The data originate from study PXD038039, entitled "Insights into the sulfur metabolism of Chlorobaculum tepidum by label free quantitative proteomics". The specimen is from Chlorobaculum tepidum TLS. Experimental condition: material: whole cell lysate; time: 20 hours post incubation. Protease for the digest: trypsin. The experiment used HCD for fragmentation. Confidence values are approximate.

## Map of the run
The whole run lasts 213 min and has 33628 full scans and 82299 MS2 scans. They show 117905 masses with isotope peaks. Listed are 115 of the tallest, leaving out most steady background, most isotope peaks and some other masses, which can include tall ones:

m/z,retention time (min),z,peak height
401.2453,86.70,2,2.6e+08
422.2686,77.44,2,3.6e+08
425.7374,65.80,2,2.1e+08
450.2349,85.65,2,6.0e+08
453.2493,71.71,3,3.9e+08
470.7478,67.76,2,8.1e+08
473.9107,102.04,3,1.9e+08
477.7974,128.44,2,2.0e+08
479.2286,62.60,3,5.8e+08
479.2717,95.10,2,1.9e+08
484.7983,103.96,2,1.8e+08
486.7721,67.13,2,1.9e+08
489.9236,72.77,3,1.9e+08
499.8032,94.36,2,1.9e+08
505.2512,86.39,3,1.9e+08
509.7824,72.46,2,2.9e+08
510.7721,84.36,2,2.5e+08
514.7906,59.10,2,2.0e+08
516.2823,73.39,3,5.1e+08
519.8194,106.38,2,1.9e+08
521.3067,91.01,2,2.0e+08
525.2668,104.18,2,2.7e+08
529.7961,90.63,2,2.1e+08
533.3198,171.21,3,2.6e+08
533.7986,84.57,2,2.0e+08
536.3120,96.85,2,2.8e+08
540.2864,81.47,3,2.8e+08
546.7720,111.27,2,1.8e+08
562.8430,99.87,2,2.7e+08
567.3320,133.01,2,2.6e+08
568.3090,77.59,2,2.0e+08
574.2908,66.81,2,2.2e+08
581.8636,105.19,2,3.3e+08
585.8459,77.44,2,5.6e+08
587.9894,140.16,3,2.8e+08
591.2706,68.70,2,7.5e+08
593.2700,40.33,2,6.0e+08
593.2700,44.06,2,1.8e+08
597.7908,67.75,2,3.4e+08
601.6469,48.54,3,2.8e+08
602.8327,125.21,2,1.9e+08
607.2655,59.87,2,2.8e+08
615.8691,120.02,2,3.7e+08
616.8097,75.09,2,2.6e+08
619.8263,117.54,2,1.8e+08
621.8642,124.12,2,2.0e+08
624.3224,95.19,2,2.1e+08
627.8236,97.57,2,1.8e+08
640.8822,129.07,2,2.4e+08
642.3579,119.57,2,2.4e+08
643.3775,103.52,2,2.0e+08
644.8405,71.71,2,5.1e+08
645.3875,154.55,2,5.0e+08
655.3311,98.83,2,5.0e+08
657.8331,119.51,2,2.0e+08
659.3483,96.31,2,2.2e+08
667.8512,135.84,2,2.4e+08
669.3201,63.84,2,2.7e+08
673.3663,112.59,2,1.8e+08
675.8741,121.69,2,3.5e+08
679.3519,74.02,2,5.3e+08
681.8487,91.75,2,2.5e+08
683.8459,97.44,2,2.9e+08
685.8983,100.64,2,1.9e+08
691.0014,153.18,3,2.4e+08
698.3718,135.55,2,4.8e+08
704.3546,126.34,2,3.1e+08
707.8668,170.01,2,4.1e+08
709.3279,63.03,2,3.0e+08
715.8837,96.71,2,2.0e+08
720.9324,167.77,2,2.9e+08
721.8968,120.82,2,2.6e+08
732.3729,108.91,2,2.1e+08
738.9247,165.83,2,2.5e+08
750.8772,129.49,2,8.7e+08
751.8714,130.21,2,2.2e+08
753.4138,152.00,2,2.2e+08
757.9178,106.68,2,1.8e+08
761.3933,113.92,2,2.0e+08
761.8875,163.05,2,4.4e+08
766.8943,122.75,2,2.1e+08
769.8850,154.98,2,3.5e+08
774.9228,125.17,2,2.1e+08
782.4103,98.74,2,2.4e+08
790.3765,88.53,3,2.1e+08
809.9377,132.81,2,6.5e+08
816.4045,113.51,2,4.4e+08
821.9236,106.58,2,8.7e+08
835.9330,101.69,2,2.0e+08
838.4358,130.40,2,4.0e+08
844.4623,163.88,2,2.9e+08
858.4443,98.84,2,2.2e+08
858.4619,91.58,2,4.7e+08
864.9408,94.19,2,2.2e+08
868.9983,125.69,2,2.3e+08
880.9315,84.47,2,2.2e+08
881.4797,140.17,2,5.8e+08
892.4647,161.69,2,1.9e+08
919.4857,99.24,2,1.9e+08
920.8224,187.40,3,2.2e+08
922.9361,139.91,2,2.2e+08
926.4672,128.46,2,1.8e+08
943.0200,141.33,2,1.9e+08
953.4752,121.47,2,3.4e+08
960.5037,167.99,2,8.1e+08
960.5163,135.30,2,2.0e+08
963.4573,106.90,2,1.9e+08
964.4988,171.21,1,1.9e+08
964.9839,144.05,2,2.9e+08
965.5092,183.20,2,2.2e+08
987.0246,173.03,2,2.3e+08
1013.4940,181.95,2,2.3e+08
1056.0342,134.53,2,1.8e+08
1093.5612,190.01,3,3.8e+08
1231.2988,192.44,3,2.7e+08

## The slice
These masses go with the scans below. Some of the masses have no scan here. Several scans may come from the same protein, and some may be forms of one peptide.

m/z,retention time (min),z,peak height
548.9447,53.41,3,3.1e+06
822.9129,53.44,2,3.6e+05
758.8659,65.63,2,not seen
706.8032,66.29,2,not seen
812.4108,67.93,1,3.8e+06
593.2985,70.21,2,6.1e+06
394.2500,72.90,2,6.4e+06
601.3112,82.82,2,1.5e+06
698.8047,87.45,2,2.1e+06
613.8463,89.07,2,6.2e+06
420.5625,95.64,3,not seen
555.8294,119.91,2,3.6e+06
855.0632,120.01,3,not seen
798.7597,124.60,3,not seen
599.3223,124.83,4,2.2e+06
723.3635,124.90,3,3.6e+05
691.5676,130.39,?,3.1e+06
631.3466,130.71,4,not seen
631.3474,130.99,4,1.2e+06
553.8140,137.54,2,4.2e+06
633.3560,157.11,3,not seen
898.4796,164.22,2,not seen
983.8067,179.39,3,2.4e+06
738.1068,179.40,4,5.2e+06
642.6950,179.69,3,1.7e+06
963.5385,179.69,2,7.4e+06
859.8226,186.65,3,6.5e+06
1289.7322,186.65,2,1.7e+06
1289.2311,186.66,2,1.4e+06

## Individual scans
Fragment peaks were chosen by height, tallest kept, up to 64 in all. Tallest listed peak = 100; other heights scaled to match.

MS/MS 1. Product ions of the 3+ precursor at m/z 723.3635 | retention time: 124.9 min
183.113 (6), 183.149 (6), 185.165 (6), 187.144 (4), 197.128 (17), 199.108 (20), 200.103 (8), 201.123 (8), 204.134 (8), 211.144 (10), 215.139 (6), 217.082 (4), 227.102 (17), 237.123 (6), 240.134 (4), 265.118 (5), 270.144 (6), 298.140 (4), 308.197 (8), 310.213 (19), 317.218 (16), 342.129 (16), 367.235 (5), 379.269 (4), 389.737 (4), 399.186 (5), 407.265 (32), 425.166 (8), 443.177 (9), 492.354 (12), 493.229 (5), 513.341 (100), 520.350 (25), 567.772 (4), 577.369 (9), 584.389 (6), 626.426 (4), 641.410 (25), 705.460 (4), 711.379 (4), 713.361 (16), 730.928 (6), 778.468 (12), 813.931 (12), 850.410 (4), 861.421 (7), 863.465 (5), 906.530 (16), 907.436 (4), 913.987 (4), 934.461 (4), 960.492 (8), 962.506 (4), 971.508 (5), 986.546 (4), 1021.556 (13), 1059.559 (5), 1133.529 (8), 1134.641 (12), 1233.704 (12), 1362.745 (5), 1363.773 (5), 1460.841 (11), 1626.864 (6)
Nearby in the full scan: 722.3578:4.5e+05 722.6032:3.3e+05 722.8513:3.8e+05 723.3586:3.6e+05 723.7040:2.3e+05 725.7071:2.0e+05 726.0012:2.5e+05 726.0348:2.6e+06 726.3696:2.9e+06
Marked peaks:
183.113  int TV-18
183.149  int PL-28
199.108  a2
201.123  int TV
211.144  int PL
217.082  int DT
227.102  b2
237.123  int TY-28
265.118  int TY
342.129  b3
389.737  y7^2
425.166  b4-18
443.177  b4
493.229  int VTYE
584.389  y5
641.410  y6
778.468  y7
813.931  y14^2
863.465  y15^2
906.530  y8
913.987  y16^2
962.506  y17-18^2
971.508  y17^2
1021.556  y9
1134.641  y10
1233.704  y11
1362.745  y12
1626.864  y14
Proposed peptides:
#1 PEDTVTYEVLDQHGAPLKR - fairly high
Source protein: Oxidoreductase, FAD-binding (CT1139, Q8KDB5)

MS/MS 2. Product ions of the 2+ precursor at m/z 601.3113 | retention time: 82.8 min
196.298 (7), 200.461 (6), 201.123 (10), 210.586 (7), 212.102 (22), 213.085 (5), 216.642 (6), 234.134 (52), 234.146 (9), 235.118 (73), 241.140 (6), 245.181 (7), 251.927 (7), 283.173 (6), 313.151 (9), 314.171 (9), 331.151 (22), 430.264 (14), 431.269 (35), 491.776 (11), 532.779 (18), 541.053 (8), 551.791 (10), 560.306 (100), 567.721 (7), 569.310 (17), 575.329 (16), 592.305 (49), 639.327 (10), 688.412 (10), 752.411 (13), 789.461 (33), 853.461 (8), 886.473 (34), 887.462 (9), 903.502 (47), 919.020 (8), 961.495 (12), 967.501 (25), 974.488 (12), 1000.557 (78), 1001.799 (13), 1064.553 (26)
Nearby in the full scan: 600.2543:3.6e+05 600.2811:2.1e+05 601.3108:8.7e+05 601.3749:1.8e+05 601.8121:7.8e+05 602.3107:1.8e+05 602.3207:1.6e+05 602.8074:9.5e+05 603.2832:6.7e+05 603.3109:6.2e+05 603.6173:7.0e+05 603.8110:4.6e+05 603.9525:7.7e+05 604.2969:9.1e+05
Marked peaks:
235.118  b2
313.151  int PNT
331.151  b3-18
532.779  y9^2
569.310  p-64^2
575.329  y5-64
592.305  p-18^2
639.327  y5
688.412  y6-64
752.411  y6
789.461  y7-64
853.461  y7
903.502  y8-64
967.501  y8
1000.557  y9-64
1064.553  y9
Proposed peptides:
#1 HPNTLM(ox)FVAR - high
Source protein: Oxidoreductase, FAD-binding (CT1139, Q8KDB5)

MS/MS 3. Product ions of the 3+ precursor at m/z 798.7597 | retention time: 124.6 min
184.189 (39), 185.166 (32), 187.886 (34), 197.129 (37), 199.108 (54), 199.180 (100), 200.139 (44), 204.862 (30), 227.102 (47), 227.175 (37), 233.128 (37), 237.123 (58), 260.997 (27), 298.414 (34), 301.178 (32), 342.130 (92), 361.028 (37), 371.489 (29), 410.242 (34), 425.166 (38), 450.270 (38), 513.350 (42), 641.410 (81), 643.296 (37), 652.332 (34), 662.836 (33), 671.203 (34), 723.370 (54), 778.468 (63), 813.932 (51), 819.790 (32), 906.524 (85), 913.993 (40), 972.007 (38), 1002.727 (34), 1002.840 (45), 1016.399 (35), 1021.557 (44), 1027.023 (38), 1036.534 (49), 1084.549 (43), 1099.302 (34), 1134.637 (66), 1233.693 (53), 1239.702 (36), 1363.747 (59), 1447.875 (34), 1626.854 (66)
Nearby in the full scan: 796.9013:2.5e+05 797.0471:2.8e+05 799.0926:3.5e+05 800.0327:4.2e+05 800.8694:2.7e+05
Against scan 1, the neutral mass is about 226.19 Da heavier. The peaks in common include that scan's y7, y8, y9, y10, y11, y14, y14^2 and y16^2.
Marked peaks:
199.180  a2
200.139  y3-17^2
227.175  b2
342.130  int PED
513.350  y4
641.410  y6
643.296  int PEDTVT
723.370  y19^3
778.468  y7
813.932  y14^2
906.524  y8
913.993  y16^2
1021.557  y9
1027.023  y18-18^2
1084.549  y19^2
1134.637  y10
1233.693  y11
1626.854  y14
Proposed peptides:
#1 ILPEDTVTYEVLDQHGAPLKR - high
Source protein: Oxidoreductase, FAD-binding (CT1139, Q8KDB5)

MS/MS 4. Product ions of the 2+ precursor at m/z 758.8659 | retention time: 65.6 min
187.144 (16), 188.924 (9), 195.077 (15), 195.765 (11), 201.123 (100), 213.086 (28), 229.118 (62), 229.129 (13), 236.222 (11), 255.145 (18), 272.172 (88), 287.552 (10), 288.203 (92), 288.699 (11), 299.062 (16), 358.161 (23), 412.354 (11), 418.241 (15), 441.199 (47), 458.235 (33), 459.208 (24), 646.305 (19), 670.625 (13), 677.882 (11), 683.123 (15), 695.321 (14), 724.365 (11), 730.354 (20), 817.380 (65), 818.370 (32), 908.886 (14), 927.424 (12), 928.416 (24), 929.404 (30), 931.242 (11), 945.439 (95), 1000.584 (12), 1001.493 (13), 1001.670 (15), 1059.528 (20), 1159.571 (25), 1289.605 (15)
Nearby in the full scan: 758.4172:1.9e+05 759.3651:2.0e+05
Marked peaks:
201.123  a2
229.118  b2
255.145  y2-17
272.172  y2
358.161  b3
441.199  b4-18
458.235  y4
459.208  b4
730.354  y7
817.380  y8
1159.571  y11
Proposed peptides:
#1 DIETIQSSANGEPR - high
Source protein: Oxidoreductase, FAD-binding (CT1139, Q8KDB5)

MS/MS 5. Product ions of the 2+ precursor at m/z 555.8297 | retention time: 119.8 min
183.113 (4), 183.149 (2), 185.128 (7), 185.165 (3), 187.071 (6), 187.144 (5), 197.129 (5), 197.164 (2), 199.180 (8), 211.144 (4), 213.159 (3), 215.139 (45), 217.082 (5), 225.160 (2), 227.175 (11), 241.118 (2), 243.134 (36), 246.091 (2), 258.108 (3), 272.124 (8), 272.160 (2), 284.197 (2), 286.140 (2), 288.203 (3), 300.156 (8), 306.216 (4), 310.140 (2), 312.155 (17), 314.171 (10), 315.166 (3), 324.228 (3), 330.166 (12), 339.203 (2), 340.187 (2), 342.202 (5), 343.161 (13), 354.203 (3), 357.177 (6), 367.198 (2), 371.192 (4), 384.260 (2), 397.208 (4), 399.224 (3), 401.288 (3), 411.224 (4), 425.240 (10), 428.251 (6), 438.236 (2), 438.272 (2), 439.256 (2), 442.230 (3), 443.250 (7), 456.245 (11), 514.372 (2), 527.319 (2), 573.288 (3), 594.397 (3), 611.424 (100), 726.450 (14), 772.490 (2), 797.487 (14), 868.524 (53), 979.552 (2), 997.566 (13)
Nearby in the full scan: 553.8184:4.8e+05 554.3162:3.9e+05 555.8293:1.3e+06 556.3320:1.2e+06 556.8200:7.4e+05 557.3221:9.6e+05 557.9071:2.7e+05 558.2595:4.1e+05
Marked peaks:
183.149  int PL-28
187.071  int AD
199.180  int LL-28
211.144  int PL
215.139  a2
227.175  int LL
243.134  b2
258.108  int AAD
272.124  int EAA
288.203  y2
306.216  y5^2
314.171  b3
324.228  int PLL
367.198  b4-18
384.260  y3-17
397.208  int ADPL
401.288  y3
439.256  int DPLL
514.372  y4
594.397  y5-17
611.424  y5
726.450  y6
797.487  y7
868.524  y8
979.552  y9-18
997.566  y9
Proposed peptides:
#1 LEAADPLLLR - high
Source protein: Oxidoreductase, FAD-binding (CT1139, Q8KDB5)

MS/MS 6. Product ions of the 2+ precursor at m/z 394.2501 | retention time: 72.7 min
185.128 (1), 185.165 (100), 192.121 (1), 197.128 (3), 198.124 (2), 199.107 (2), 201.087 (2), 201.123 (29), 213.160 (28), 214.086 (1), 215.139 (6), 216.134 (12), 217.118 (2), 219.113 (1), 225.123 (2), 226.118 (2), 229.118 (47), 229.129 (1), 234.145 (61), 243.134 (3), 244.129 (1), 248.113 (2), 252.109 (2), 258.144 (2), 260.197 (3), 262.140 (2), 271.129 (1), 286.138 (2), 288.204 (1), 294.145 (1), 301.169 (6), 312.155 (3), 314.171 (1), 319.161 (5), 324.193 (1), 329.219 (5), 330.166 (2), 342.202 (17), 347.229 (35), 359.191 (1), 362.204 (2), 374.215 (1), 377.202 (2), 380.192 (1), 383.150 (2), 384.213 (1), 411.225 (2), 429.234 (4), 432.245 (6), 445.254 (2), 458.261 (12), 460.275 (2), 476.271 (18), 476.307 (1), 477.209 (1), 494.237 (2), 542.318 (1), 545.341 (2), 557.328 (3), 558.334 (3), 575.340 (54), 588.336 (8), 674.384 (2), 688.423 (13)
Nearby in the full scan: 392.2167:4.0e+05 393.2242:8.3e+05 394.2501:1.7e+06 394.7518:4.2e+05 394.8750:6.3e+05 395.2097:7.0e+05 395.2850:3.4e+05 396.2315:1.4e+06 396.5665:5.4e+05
Marked peaks:
185.165  a2
213.160  b2
215.139  int EL-28
216.134  y2-18
217.118  y2-17
225.123  int EL-18
229.118  int VE
234.145  y2
243.134  int EL
312.155  int ELS-18
324.193  int IVE-18
329.219  y3-18
330.166  int ELS
342.202  int IVE
347.229  y3
429.234  int VELS
458.261  y4-18
476.271  y4
557.328  y5-18
575.340  y5
688.423  y6
Proposed peptides:
#1 VIVELSK - high
Source protein: Oxidoreductase, FAD-binding (CT1139, Q8KDB5)
Another precursor seems to contribute: SLGVLGDK [z=2] - b2 201.123, b3 258.144, y2 262.140, y3 319.161, y4 432.245, y6 588.336

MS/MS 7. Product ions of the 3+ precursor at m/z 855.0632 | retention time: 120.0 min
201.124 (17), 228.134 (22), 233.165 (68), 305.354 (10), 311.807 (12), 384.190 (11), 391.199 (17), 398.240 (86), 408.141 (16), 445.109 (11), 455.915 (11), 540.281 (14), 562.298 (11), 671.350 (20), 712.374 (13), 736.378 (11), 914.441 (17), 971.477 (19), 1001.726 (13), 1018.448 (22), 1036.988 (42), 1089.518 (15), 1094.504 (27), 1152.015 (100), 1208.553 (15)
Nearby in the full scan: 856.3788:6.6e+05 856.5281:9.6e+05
Marked peaks:
233.165  a2
391.199  int QYV
671.350  y10^2
914.441  y14^2
971.477  y15^2
1036.988  y16^2
1094.504  y17^2
1152.015  y18^2
1208.553  y19^2
Proposed peptides:
#1 FIDDMNVEEERYSQLQYVER - fairly high
Source protein: Oxidoreductase, FAD-binding (CT1139, Q8KDB5)

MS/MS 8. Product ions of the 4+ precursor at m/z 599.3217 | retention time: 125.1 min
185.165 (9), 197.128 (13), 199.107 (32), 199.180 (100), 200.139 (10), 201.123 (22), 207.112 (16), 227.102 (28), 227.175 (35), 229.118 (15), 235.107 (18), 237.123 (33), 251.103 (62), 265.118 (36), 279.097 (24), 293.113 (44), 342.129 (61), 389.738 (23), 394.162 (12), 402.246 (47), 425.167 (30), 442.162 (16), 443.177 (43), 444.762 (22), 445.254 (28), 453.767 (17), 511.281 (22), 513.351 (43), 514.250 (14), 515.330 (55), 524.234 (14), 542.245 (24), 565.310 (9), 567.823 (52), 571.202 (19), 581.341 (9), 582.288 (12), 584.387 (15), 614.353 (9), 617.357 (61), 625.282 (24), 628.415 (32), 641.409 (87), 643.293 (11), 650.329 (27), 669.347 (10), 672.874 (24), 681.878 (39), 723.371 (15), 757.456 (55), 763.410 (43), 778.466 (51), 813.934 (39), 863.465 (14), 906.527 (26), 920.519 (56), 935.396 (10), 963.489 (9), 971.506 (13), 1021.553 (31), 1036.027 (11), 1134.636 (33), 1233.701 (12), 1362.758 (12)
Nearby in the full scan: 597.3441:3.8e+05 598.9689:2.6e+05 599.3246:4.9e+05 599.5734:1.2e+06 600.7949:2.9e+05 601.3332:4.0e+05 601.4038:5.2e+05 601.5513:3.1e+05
The same neutral mass as scan 3, in a different charge state. The peaks in common include scan 3's y6, y7, y8, y9, y10, y11, y14^2 and y19^3.
Marked peaks:
199.107  int PE-28
199.180  a2
200.139  y3-17^2
201.123  int TV
227.102  int PE
227.175  b2
229.118  int EV
237.123  int TY-28
265.118  int TY
293.113  int YE
342.129  int PED
389.738  y7^2
394.162  int TYE
443.177  int PEDT
445.254  y8-17^2
453.767  y8^2
511.281  y9^2
513.351  y4
542.245  int PEDTV
567.823  y10^2
584.387  y5
617.357  y11^2
641.409  y6
643.293  int PEDTVT
669.347  b6
672.874  y12-18^2
681.878  y12^2
723.371  y19^3
763.410  y13^2
778.466  y7
813.934  y14^2
863.465  y15^2
906.527  y8
971.506  y17^2
1021.553  y9
1036.027  y18^2
1134.636  y10
1233.701  y11
1362.758  y12
Proposed peptides:
#1 ILPEDTVTYEVLDQHGAPLKR - high
Source protein: Oxidoreductase, FAD-binding (CT1139, Q8KDB5)

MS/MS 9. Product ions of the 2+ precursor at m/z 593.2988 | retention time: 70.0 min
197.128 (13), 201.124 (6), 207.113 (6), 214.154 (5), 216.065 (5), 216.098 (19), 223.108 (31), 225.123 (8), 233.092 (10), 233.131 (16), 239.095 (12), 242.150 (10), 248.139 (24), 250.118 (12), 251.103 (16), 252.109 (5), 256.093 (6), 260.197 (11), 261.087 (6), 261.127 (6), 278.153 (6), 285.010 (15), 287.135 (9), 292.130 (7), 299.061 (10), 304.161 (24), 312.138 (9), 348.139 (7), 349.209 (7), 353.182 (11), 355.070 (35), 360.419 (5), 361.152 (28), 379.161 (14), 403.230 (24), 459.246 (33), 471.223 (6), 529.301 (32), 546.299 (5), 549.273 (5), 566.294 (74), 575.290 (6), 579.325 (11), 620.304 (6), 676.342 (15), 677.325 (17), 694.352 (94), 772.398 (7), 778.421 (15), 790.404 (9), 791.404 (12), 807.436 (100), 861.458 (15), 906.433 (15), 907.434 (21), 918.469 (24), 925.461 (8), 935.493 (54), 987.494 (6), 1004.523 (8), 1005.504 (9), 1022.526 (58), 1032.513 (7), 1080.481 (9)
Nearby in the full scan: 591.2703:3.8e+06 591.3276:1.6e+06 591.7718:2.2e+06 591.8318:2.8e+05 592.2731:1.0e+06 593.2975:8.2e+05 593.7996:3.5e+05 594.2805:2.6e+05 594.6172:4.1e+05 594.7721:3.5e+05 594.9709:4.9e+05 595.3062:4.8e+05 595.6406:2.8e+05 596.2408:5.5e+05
Marked peaks:
214.154  int QL-28
216.098  int SQ
223.108  a2
233.092  b2-18
242.150  int QL
251.103  b2
287.135  y2-17
292.130  int QY
304.161  y2
361.152  b3-18
379.161  b3
403.230  y3
459.246  y7-18^2
566.294  y4
620.304  b5
676.342  y5-18
677.325  y5-17
694.352  y5
790.404  y6-17
807.436  y6
918.469  y7-17
935.493  y7
1004.523  y8-18
1005.504  y8-17
1022.526  y8
Proposed peptides:
#1 YSQLQYVER - high
Source protein: Oxidoreductase, FAD-binding (CT1139, Q8KDB5)

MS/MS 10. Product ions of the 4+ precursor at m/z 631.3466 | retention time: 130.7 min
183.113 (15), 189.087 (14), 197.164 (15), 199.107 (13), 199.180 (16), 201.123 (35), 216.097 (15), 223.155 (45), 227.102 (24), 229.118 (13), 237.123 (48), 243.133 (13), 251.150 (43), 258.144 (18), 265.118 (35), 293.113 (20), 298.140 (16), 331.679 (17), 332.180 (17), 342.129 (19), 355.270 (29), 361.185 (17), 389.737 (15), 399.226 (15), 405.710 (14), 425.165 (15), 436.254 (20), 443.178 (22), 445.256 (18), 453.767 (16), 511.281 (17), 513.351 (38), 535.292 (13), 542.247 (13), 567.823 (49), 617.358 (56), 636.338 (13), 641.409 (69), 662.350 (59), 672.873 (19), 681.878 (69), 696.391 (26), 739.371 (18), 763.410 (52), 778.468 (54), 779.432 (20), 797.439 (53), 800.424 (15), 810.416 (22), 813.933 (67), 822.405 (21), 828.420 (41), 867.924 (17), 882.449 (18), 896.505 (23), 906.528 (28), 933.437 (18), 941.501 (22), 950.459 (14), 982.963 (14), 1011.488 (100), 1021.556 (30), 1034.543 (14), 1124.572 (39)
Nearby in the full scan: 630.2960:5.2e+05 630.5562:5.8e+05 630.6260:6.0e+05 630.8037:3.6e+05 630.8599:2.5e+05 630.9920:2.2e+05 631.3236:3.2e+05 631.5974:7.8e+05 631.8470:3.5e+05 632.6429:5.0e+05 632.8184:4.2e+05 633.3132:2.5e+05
Relative to scan 8, this peptide measures about 128.10 Da heavier. The peaks in common include scan 8's y8^2, y9, y9^2, y10^2, y11^2, y12^2, y13^2 and y14^2. Moved by the same mass: scan 8's b2 to 355.270 (b3 here), b6 to 797.439 (b7 here).
Marked peaks:
183.113  int TV-18
199.107  int PE-28
201.123  int TV
227.102  int PE
229.118  int EV
237.123  int TY-28
265.118  int TY
293.113  int YE
342.129  int PED
355.270  b3
389.737  y7^2
399.226  b7^2
443.178  int PEDT
445.256  y8-17^2
453.767  y8^2
511.281  y9^2
513.351  y4
542.247  int PEDTV
567.823  y10^2
617.358  y11^2
641.409  y6
672.873  y12-18^2
681.878  y12^2
696.391  b6
763.410  y13^2
778.468  y7
779.432  b7-18
797.439  b7
813.933  y14^2
896.505  b8
906.528  y8
1021.556  y9
Proposed peptides:
#1 KILPEDTVTYEVLDQHGAPLKR - high
Source protein: Oxidoreductase, FAD-binding (CT1139, Q8KDB5)

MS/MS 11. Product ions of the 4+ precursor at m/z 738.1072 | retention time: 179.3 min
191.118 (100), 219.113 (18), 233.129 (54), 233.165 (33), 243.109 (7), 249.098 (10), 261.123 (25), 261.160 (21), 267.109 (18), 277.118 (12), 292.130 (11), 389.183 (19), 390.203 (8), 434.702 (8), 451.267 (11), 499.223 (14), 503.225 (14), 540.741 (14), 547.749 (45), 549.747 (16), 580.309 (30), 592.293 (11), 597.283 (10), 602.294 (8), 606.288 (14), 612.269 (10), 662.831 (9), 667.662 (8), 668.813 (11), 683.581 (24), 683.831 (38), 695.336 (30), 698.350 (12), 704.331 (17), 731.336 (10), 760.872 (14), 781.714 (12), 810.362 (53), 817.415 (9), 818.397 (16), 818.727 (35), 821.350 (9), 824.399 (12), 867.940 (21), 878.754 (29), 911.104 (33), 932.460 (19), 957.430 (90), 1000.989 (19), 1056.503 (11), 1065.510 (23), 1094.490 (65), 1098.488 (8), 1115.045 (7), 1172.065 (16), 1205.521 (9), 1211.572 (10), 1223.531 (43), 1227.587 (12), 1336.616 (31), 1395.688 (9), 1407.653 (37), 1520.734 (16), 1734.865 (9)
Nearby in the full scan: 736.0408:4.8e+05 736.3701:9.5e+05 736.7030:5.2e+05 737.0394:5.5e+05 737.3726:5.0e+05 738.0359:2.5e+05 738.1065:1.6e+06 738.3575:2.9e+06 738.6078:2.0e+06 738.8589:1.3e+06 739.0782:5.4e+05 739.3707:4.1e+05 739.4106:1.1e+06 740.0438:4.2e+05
Marked peaks:
191.118  a2
219.113  b2
233.129  int PY-28
243.109  int QN
249.098  int EH-18
261.123  int PY
267.109  int EH
292.130  int YQ
389.183  int PYQ
451.267  y3
503.225  int PYQN
547.749  y8^2
580.309  y4
602.294  int PYQNV
612.269  y9^2
667.662  y16^3
668.813  y10^2
683.581  y22^4
683.831  y22^4 M+1
695.336  y5
704.331  y11^2
731.336  int PYQNVE
760.872  y12^2
781.714  y19^3
810.362  y6
817.415  y13^2
824.399  y20^3
867.940  y14^2
878.754  y21^3
911.104  y22^3
932.460  y15^2
957.430  y7
1000.989  y16^2
1056.503  y17-18^2
1065.510  y17^2
1094.490  y8
1115.045  y18^2
1172.065  y19^2
1205.521  y9-18
1223.531  y9
1227.587  y20-17^2
1336.616  y10
1407.653  y11
1520.734  y12
1734.865  y14
Proposed peptides:
#1 AFPYQNVEHETLLALEHFDDEYIR - high
Source protein: Oxidoreductase, FAD-binding (CT1139, Q8KDB5)

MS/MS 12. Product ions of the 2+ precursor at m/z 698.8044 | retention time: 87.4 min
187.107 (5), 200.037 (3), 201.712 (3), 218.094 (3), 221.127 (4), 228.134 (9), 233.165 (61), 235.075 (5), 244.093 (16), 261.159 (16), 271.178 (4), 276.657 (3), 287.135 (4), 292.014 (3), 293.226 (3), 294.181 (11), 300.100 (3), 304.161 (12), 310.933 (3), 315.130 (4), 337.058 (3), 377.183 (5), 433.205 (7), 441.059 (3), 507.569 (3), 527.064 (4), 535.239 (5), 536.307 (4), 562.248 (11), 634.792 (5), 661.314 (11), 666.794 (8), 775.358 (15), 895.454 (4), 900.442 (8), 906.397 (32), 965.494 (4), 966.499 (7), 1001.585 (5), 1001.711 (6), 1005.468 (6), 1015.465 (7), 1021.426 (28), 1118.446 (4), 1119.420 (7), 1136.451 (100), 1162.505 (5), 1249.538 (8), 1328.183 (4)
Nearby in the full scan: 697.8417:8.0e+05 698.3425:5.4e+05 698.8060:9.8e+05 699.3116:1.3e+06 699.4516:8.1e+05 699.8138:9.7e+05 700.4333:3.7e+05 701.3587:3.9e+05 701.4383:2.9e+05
Marked peaks:
233.165  a2
261.159  b2
287.135  y2-17
304.161  y2
433.205  y3
562.248  y4
661.314  y5
775.358  y6
906.397  y7
1021.426  y8
1118.446  y9-18
1119.420  y9-17
1136.451  y9
1249.538  y10
Proposed peptides:
#1 FIDDMNVEEER - high
Source protein: Oxidoreductase, FAD-binding (CT1139, Q8KDB5)

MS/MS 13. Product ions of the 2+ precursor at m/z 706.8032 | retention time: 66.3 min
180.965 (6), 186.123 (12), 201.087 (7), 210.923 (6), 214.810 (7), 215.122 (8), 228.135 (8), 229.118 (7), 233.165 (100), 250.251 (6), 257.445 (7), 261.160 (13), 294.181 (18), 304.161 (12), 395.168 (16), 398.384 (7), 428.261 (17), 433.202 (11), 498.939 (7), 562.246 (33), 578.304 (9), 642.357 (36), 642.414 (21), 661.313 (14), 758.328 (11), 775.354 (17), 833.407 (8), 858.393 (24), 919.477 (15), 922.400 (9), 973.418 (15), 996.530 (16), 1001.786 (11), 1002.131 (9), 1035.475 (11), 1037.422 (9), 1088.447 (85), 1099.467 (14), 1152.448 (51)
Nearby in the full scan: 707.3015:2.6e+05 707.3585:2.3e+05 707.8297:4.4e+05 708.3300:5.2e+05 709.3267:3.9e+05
Compared with scan 12, the neutral mass is about 16.00 Da heavier. The peaks in common include scan 12's b2, y2, y3, y4, y5 and y6. Moved by the same mass: scan 12's y7 to 922.400, y8 to 1037.422, y9 to 1152.448.
Marked peaks:
229.118  int ID
233.165  a2
261.160  b2
304.161  y2
433.202  y3
562.246  y4
661.313  y5
758.328  y6-17
775.354  y6
858.393  y7-64
922.400  y7
973.418  y8-64
1037.422  y8
1088.447  y9-64
1152.448  y9
Proposed peptides:
#1 FIDDM(ox)NVEEER - high
Source protein: Oxidoreductase, FAD-binding (CT1139, Q8KDB5)

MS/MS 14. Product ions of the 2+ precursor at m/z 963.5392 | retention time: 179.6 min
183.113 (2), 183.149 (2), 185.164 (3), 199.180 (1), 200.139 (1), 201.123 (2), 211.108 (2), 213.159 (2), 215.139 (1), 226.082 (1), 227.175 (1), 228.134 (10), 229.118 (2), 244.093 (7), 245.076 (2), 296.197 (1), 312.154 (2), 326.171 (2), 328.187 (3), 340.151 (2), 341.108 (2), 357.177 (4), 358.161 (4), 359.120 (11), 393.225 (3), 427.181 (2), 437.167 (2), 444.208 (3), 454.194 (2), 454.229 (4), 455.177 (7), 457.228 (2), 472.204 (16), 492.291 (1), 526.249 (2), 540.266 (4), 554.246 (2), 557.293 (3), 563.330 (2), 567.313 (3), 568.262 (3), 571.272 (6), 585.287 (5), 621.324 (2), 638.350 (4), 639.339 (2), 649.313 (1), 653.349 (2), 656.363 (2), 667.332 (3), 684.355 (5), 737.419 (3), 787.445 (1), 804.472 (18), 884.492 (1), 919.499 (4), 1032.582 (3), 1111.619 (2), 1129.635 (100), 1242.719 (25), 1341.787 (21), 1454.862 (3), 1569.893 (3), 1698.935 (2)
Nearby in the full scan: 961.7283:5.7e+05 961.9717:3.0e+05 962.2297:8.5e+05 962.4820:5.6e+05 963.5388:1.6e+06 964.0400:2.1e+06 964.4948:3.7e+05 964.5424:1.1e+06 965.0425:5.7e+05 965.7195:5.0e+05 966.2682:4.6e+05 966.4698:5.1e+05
Marked peaks:
185.164  int IV-28
200.139  a2
201.123  int DI-28
211.108  b2-17
213.159  int IV
226.082  int NE-18
228.134  b2
229.118  int DI
244.093  int NE
245.076  int ED
326.171  int PID
328.187  int DIV
340.151  b3-17
341.108  int NED-18
357.177  b3
358.161  int EDI
359.120  int NED
393.225  y3
444.208  a4
454.194  b4-18
454.229  int PIDQ
455.177  b4-17
457.228  int EDIV
472.204  b4
492.291  y4
557.293  a5
563.330  y5
567.313  int PIDQL
568.262  b5-17
585.287  b5
638.350  int PIDQLA
656.363  a6
667.332  b6-17
684.355  b6
787.445  y7-17
804.472  y7
919.499  y8
1032.582  y9
1111.619  y10-18
1129.635  y10
1242.719  y11
1341.787  y12
1454.862  y13
1569.893  y14
1698.935  y15
Proposed peptides:
#1 LNEDIVIPIDQLAVFAR - high
Source protein: Oxidoreductase, FAD-binding (CT1139, Q8KDB5)

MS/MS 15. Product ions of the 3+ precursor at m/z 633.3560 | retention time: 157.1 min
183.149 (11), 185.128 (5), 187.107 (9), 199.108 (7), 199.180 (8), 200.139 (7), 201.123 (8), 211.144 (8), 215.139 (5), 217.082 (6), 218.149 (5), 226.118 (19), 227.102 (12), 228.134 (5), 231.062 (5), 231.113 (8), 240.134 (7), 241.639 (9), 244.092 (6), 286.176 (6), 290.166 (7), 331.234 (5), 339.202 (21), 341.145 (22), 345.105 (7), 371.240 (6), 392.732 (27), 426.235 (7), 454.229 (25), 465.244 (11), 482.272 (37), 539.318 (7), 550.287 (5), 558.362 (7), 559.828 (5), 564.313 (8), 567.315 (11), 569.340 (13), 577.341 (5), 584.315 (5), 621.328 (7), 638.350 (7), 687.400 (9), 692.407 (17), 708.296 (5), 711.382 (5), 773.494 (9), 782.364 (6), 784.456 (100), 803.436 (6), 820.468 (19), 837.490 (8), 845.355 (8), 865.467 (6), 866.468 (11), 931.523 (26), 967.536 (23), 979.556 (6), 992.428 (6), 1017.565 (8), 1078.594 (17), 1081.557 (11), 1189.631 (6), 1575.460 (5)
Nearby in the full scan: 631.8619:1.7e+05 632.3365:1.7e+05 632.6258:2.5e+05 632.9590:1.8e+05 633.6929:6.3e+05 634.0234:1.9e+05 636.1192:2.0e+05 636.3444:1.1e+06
Marked peaks:
183.149  int PL-28
185.128  int LA
199.108  int PE-28
200.139  y2-18
201.123  y2-17
211.144  int PL
218.149  y2
226.118  int QP
227.102  int PE
228.134  int NL
240.134  b2-17
241.639  b4^2
244.092  int EN
290.166  b5^2
331.234  y3
339.202  int QPL
341.145  int PEN
392.732  y7^2
454.229  int PENL
465.244  b4-17
482.272  b4
558.362  y5
564.313  int PQPLQ
567.315  int PENLL
638.350  int PENLLA
687.400  y6
692.407  b6
711.382  int PQPLQF
784.456  y7
803.436  b7-17
820.468  b7
931.523  y8
967.536  b8
1078.594  y9
1189.631  y10-17
Proposed peptides:
#1 KQPQPLQFFPENLLAK - high
Source protein: Rubrerythrin diiron-binding domain-containing protein (CT1594, Q8KC32)

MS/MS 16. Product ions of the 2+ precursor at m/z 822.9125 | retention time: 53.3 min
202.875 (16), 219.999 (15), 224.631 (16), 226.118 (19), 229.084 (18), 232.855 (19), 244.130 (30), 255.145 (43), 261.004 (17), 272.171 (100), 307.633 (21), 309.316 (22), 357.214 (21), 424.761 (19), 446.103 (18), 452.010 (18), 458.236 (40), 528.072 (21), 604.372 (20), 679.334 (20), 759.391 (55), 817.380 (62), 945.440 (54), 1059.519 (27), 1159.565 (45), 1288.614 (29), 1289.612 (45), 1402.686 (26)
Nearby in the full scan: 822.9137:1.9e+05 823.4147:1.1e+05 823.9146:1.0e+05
Compared with scan 4, this peptide measures about 128.09 Da heavier. Recurring here: scan 4's y2, y4, y8 and y11. Shifted by that mass: scan 4's b2 to 357.214 (b3 here).
Marked peaks:
226.118  b2-18
244.130  b2
255.145  y2-17
272.171  y2
357.214  b3
458.236  y4
817.380  y8
945.440  y9
1159.565  y11
1288.614  y12
1289.612  y12 M+1
Proposed peptides:
#1 KDIETIQSSANGEPR - high
Source protein: Oxidoreductase, FAD-binding (CT1139, Q8KDB5)

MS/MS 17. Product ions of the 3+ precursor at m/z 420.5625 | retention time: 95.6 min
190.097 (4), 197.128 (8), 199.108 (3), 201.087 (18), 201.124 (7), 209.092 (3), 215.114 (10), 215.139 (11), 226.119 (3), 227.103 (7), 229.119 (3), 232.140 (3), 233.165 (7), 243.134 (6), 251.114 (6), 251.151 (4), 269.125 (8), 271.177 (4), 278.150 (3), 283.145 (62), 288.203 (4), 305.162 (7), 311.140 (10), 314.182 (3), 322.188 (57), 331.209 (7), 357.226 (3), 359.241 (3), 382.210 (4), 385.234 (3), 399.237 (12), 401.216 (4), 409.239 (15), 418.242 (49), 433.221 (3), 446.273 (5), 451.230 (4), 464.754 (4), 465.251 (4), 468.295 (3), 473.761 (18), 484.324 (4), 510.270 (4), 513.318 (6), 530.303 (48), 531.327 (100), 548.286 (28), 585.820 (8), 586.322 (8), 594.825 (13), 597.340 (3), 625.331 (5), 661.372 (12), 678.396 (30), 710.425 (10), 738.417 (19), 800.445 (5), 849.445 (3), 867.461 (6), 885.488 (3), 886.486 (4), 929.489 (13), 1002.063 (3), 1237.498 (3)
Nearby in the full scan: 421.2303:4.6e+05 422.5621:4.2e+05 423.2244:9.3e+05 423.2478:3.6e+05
Marked peaks:
201.087  b2
226.119  y3^2
305.162  y2-17
322.188  y2
399.237  int IER
409.239  y6^2
433.221  y3-18
451.230  y3
464.754  y7-18^2
465.251  y7-17^2
473.761  y7^2
530.303  y8^2
548.286  y4
585.820  y9-18^2
586.322  y9-18^2 M+1
594.825  y9^2
661.372  y5
800.445  y6-17
929.489  y7-17
Proposed peptides:
#1 AEIERLPEFR - high
Source protein: Oxidoreductase, FAD-binding (CT1139, Q8KDB5)
Another precursor seems to contribute: YFLSVGR [z=2] - y2 232.140, b2 311.140, y3 331.209, y4 418.242, y5 531.327, y6 678.396

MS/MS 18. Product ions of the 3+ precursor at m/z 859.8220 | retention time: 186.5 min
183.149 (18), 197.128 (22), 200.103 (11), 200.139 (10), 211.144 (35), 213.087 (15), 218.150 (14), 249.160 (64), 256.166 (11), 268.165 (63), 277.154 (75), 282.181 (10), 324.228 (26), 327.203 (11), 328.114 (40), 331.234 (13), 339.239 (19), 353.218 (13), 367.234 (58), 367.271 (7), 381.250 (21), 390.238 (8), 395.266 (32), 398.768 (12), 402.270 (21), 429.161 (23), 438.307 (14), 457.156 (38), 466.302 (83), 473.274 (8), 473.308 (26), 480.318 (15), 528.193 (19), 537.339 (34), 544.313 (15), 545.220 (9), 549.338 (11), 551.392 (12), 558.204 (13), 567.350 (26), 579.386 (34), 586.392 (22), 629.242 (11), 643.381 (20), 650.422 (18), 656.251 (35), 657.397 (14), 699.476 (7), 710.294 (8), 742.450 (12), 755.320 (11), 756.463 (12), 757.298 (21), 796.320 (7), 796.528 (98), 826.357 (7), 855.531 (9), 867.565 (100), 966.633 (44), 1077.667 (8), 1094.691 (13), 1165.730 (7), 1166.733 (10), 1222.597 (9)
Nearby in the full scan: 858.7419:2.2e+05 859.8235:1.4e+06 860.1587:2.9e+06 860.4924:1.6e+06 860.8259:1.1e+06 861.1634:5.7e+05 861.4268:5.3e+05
Marked peaks:
200.139  y2-18
218.150  y2
249.160  a2
256.166  int IAA
268.165  int PVA
277.154  b2
282.181  int APL
324.228  int PLI
327.203  int AAIA
328.114  int PDD
331.234  y3
367.234  int PVAV
381.250  int LPVA
390.238  b3
395.266  int APLI
398.768  y8^2
402.270  y4
429.161  int TPDD
457.156  int PDDE
466.302  int PVAVV
473.274  int YLPV
473.308  y5
528.193  int PDDEA
567.350  int PVAVVT
579.386  int PLIAAI
586.392  y6
656.251  int PDDEAQ
657.397  b6
699.476  y7
756.463  b7
796.528  y8
855.531  b8
867.565  y9
966.633  y10
1077.667  y11-17
1094.691  y11
1165.730  y12
1166.733  y12 M+1
Proposed peptides:
#1 LYLPVAVVTPDDEAQVAPLIAAIAK - high
Source protein: Oxidoreductase, FAD-binding (CT1139, Q8KDB5)

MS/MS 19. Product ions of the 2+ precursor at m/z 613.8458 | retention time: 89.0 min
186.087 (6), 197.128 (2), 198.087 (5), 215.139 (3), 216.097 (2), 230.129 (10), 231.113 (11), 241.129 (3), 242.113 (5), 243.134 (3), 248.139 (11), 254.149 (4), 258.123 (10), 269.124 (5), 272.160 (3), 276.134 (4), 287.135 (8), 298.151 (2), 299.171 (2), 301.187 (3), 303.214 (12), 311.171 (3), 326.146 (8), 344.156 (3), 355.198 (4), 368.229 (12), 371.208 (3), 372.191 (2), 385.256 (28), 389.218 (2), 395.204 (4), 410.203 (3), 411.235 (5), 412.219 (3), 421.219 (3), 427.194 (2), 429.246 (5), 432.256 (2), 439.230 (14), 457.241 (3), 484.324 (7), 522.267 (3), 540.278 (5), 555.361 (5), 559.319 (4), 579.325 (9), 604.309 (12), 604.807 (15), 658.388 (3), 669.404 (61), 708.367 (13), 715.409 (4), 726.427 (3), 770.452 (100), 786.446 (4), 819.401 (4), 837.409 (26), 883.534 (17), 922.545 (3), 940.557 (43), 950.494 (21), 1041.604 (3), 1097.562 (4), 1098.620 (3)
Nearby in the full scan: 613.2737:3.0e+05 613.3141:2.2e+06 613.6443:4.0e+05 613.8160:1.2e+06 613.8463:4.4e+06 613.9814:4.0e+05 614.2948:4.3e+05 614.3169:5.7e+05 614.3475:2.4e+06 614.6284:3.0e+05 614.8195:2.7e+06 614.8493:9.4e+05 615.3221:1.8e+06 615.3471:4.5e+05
Marked peaks:
186.087  b3
197.128  int VP
198.087  int GTG-18
215.139  int LT
216.097  int GTG
254.149  int TGL-18
269.124  b4-18
272.160  int TGL
287.135  b4
326.146  b5-18
344.156  b5
368.229  y3-17
385.256  y3
429.246  a6
439.230  b6-18
457.241  b6
484.324  y4
540.278  b7-18
555.361  y5
669.404  y7
770.452  y8
883.534  y9
922.545  y10-18
940.557  y10
1041.604  y11
1098.620  y12
Proposed peptides:
#1 GAGTGLTGGAVPLR - high
Source protein: Oxidoreductase, FAD-binding (CT1139, Q8KDB5)

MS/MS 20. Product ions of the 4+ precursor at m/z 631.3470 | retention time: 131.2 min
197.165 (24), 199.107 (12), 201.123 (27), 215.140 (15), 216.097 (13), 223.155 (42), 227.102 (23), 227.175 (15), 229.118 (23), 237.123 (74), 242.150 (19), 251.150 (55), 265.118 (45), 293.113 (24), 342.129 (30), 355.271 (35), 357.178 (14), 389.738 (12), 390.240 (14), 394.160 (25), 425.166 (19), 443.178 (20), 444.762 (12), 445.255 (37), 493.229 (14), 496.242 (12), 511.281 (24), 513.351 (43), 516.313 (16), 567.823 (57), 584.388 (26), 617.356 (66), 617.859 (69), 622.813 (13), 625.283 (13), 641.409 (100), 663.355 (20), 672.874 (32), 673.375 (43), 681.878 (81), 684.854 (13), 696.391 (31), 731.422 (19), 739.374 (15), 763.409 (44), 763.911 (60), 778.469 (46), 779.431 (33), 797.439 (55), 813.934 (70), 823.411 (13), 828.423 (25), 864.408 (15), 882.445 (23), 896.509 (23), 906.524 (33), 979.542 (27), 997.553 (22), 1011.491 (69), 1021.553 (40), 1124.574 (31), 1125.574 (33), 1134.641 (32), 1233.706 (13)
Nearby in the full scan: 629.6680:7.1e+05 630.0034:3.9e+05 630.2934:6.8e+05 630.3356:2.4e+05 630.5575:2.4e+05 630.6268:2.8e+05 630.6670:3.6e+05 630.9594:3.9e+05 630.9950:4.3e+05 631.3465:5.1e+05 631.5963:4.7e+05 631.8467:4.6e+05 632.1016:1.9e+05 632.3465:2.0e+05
The same precursor as scan 10. Recurring here: that scan's y8, y9, y9^2, y10^2, y11^2, y12^2, y13^2 and y14^2.
Marked peaks:
199.107  int PE-28
201.123  int TV
227.102  int PE
227.175  int IL
229.118  int EV
237.123  int TY-28
265.118  int TY
293.113  int YE
342.129  int PED
355.271  b3
357.178  int LDQ
389.738  y7^2
394.160  int TYE
443.178  int PEDT
445.255  y8-17^2
493.229  int VTYE
511.281  y9^2
513.351  y4
567.823  y10^2
584.388  y5
617.356  y11^2
617.859  y11^2 M+1
641.409  y6
672.874  y12-18^2
673.375  y12-18^2 M+1
681.878  y12^2
696.391  b6
763.409  y13^2
763.911  y13^2 M+1
778.469  y7
779.431  b7-18
797.439  b7
813.934  y14^2
896.509  b8
906.524  y8
979.542  b9-18
997.553  b9
1021.553  y9
1134.641  y10
1233.706  y11
Proposed peptides:
#1 KILPEDTVTYEVLDQHGAPLKR - high
Source protein: Oxidoreductase, FAD-binding (CT1139, Q8KDB5)

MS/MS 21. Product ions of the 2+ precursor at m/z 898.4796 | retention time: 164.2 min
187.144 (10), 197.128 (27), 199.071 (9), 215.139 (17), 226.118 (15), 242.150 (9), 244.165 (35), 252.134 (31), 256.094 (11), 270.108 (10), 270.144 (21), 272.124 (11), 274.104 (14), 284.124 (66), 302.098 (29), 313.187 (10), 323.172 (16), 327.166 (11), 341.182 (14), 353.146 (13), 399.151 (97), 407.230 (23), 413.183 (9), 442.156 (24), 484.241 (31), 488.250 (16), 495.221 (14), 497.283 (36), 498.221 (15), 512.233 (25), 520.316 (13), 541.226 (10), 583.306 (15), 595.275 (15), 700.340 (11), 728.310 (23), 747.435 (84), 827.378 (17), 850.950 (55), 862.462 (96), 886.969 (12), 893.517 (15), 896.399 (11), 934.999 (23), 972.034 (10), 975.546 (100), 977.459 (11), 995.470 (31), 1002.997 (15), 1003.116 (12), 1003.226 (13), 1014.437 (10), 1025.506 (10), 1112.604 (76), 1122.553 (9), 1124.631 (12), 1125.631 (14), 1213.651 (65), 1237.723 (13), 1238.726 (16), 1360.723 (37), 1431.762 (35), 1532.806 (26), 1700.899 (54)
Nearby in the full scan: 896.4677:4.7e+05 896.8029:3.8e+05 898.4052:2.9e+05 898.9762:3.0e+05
Marked peaks:
244.165  y2
270.108  b3-18
407.230  y3
442.156  b5-18
520.316  y4
541.226  b6-18
1124.631  y10
1125.631  y10 M+1
1237.723  y11
1238.726  y11 M+1
Proposed peptides:
#1 EGTDGVITSAVFVLYPK - fairly high
Source protein: Oxidoreductase, FAD-binding (CT1139, Q8KDB5)

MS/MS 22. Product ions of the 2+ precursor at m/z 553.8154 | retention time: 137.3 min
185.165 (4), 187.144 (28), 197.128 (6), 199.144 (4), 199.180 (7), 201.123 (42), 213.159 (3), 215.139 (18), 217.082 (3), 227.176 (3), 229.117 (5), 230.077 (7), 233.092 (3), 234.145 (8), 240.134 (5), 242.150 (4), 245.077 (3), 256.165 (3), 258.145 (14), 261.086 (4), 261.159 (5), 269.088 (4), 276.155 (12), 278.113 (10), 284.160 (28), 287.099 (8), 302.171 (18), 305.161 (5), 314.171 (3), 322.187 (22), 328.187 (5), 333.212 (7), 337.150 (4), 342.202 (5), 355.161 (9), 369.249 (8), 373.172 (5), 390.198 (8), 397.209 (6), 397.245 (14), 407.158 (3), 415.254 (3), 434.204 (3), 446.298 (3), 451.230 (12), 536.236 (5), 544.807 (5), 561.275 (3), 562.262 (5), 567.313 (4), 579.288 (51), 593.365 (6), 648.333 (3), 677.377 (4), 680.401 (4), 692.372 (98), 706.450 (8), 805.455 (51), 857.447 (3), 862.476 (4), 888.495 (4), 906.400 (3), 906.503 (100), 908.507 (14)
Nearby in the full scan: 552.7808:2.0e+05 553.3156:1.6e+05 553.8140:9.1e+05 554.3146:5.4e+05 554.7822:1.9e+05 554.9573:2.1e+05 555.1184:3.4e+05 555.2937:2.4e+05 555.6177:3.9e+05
Marked peaks:
187.144  int LT-28
197.128  int LT-18
199.180  int LL-28
201.123  b2
215.139  int LT
227.176  int LL
242.150  int LQ
284.160  b3-18
302.171  b3
305.161  y2-17
322.187  y2
397.245  b4-18
415.254  b4
434.204  y3-17
451.230  y3
544.807  p-18^2
561.275  y4-18
562.262  y4-17
579.288  y4
692.372  y5
805.455  y6
888.495  y7-18
906.503  y7
Proposed peptides:
#1 SLTLLQEFR - high
Source protein: Oxidoreductase, FAD-binding (CT1139, Q8KDB5)
Another precursor seems to contribute: DNGILFIVSK [z=2] - b2 230.077, y2 234.145, b3 287.099, y3 333.212, y4 446.298, y5 593.365, y6 706.450

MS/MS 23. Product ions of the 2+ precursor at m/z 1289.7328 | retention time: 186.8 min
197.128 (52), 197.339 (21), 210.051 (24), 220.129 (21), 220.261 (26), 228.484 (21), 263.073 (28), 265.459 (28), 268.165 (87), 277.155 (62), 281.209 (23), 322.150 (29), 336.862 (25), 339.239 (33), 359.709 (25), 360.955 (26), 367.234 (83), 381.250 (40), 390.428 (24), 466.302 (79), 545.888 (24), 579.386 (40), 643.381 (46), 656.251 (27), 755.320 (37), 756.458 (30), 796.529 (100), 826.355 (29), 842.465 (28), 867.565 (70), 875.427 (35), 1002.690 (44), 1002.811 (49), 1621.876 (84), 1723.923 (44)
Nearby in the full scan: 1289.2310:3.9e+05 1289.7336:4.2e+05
Marked peaks:
268.165  int PVA
277.155  b2
367.234  int PVAV
381.250  int LPVA
466.302  int PVAVV
579.386  int PLIAAI
656.251  int PDDEAQ
756.458  b7
796.529  y8
867.565  y9
1621.876  y16
Proposed peptides:
#1 LYLPVAVVTPDDEAQVAPLIAAIAK with an M+1 precursor - low
Source protein: Oxidoreductase, FAD-binding (CT1139, Q8KDB5), if the peptide is right

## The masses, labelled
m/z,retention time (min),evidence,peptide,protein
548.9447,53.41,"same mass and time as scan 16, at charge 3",KDIETIQSSANGEPR,"Oxidoreductase, FAD-binding (Q8KDB5)"
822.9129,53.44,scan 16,KDIETIQSSANGEPR,"Oxidoreductase, FAD-binding (Q8KDB5)"
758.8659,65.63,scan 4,DIETIQSSANGEPR,"Oxidoreductase, FAD-binding (Q8KDB5)"
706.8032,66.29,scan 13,FIDDM(ox)NVEEER,"Oxidoreductase, FAD-binding (Q8KDB5)"
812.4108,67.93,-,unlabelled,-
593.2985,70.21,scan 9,YSQLQYVER,"Oxidoreductase, FAD-binding (Q8KDB5)"
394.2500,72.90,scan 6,VIVELSK,"Oxidoreductase, FAD-binding (Q8KDB5)"
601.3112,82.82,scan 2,HPNTLM(ox)FVAR,"Oxidoreductase, FAD-binding (Q8KDB5)"
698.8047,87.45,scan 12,FIDDMNVEEER,"Oxidoreductase, FAD-binding (Q8KDB5)"
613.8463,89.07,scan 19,GAGTGLTGGAVPLR,"Oxidoreductase, FAD-binding (Q8KDB5)"
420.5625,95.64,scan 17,AEIERLPEFR,"Oxidoreductase, FAD-binding (Q8KDB5)"
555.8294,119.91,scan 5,LEAADPLLLR,"Oxidoreductase, FAD-binding (Q8KDB5)"
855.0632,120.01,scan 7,FIDDMNVEEERYSQLQYVER,"Oxidoreductase, FAD-binding (Q8KDB5)"
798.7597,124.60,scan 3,ILPEDTVTYEVLDQHGAPLKR,"Oxidoreductase, FAD-binding (Q8KDB5)"
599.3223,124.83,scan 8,ILPEDTVTYEVLDQHGAPLKR,"Oxidoreductase, FAD-binding (Q8KDB5)"
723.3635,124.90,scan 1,PEDTVTYEVLDQHGAPLKR,"Oxidoreductase, FAD-binding (Q8KDB5)"
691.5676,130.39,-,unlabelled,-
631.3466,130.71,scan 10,KILPEDTVTYEVLDQHGAPLKR,"Oxidoreductase, FAD-binding (Q8KDB5)"
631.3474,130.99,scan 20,KILPEDTVTYEVLDQHGAPLKR,"Oxidoreductase, FAD-binding (Q8KDB5)"
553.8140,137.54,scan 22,SLTLLQEFR,"Oxidoreductase, FAD-binding (Q8KDB5)"
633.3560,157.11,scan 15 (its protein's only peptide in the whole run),KQPQPLQFFPENLLAK,Rubrerythrin diiron-binding domain-containing protein (Q8KC32) (rests on one peptide)
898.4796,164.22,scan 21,EGTDGVITSAVFVLYPK,"Oxidoreductase, FAD-binding (Q8KDB5)"
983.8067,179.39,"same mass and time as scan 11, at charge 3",AFPYQNVEHETLLALEHFDDEYIR,"Oxidoreductase, FAD-binding (Q8KDB5)"
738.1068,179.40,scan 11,AFPYQNVEHETLLALEHFDDEYIR,"Oxidoreductase, FAD-binding (Q8KDB5)"
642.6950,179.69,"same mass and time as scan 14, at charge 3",LNEDIVIPIDQLAVFAR,"Oxidoreductase, FAD-binding (Q8KDB5)"
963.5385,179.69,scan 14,LNEDIVIPIDQLAVFAR,"Oxidoreductase, FAD-binding (Q8KDB5)"
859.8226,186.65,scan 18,LYLPVAVVTPDDEAQVAPLIAAIAK,"Oxidoreductase, FAD-binding (Q8KDB5)"
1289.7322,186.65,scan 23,LYLPVAVVTPDDEAQVAPLIAAIAK with an M+1 precursor (uncertain),"Oxidoreductase, FAD-binding (Q8KDB5), if the peptide is right"
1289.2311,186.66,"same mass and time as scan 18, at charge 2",LYLPVAVVTPDDEAQVAPLIAAIAK,"Oxidoreductase, FAD-binding (Q8KDB5)"

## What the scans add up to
- Scans 1, 2, 3, 4, 5, 6, 7, 8, 9, 10, 11, 12, 13, 14, 16, 17, 18, 19, 20, 21 and 22: 18 peptides of Oxidoreductase, FAD-binding (CT1139, Q8KDB5). These scans cover residues 36-50, 67-76, 111-135, 144-157, 273-294, 325-341, 363-393, 437-446, 473-509 and 544-562 of its 1160 residues. Scan 23 may belong here too.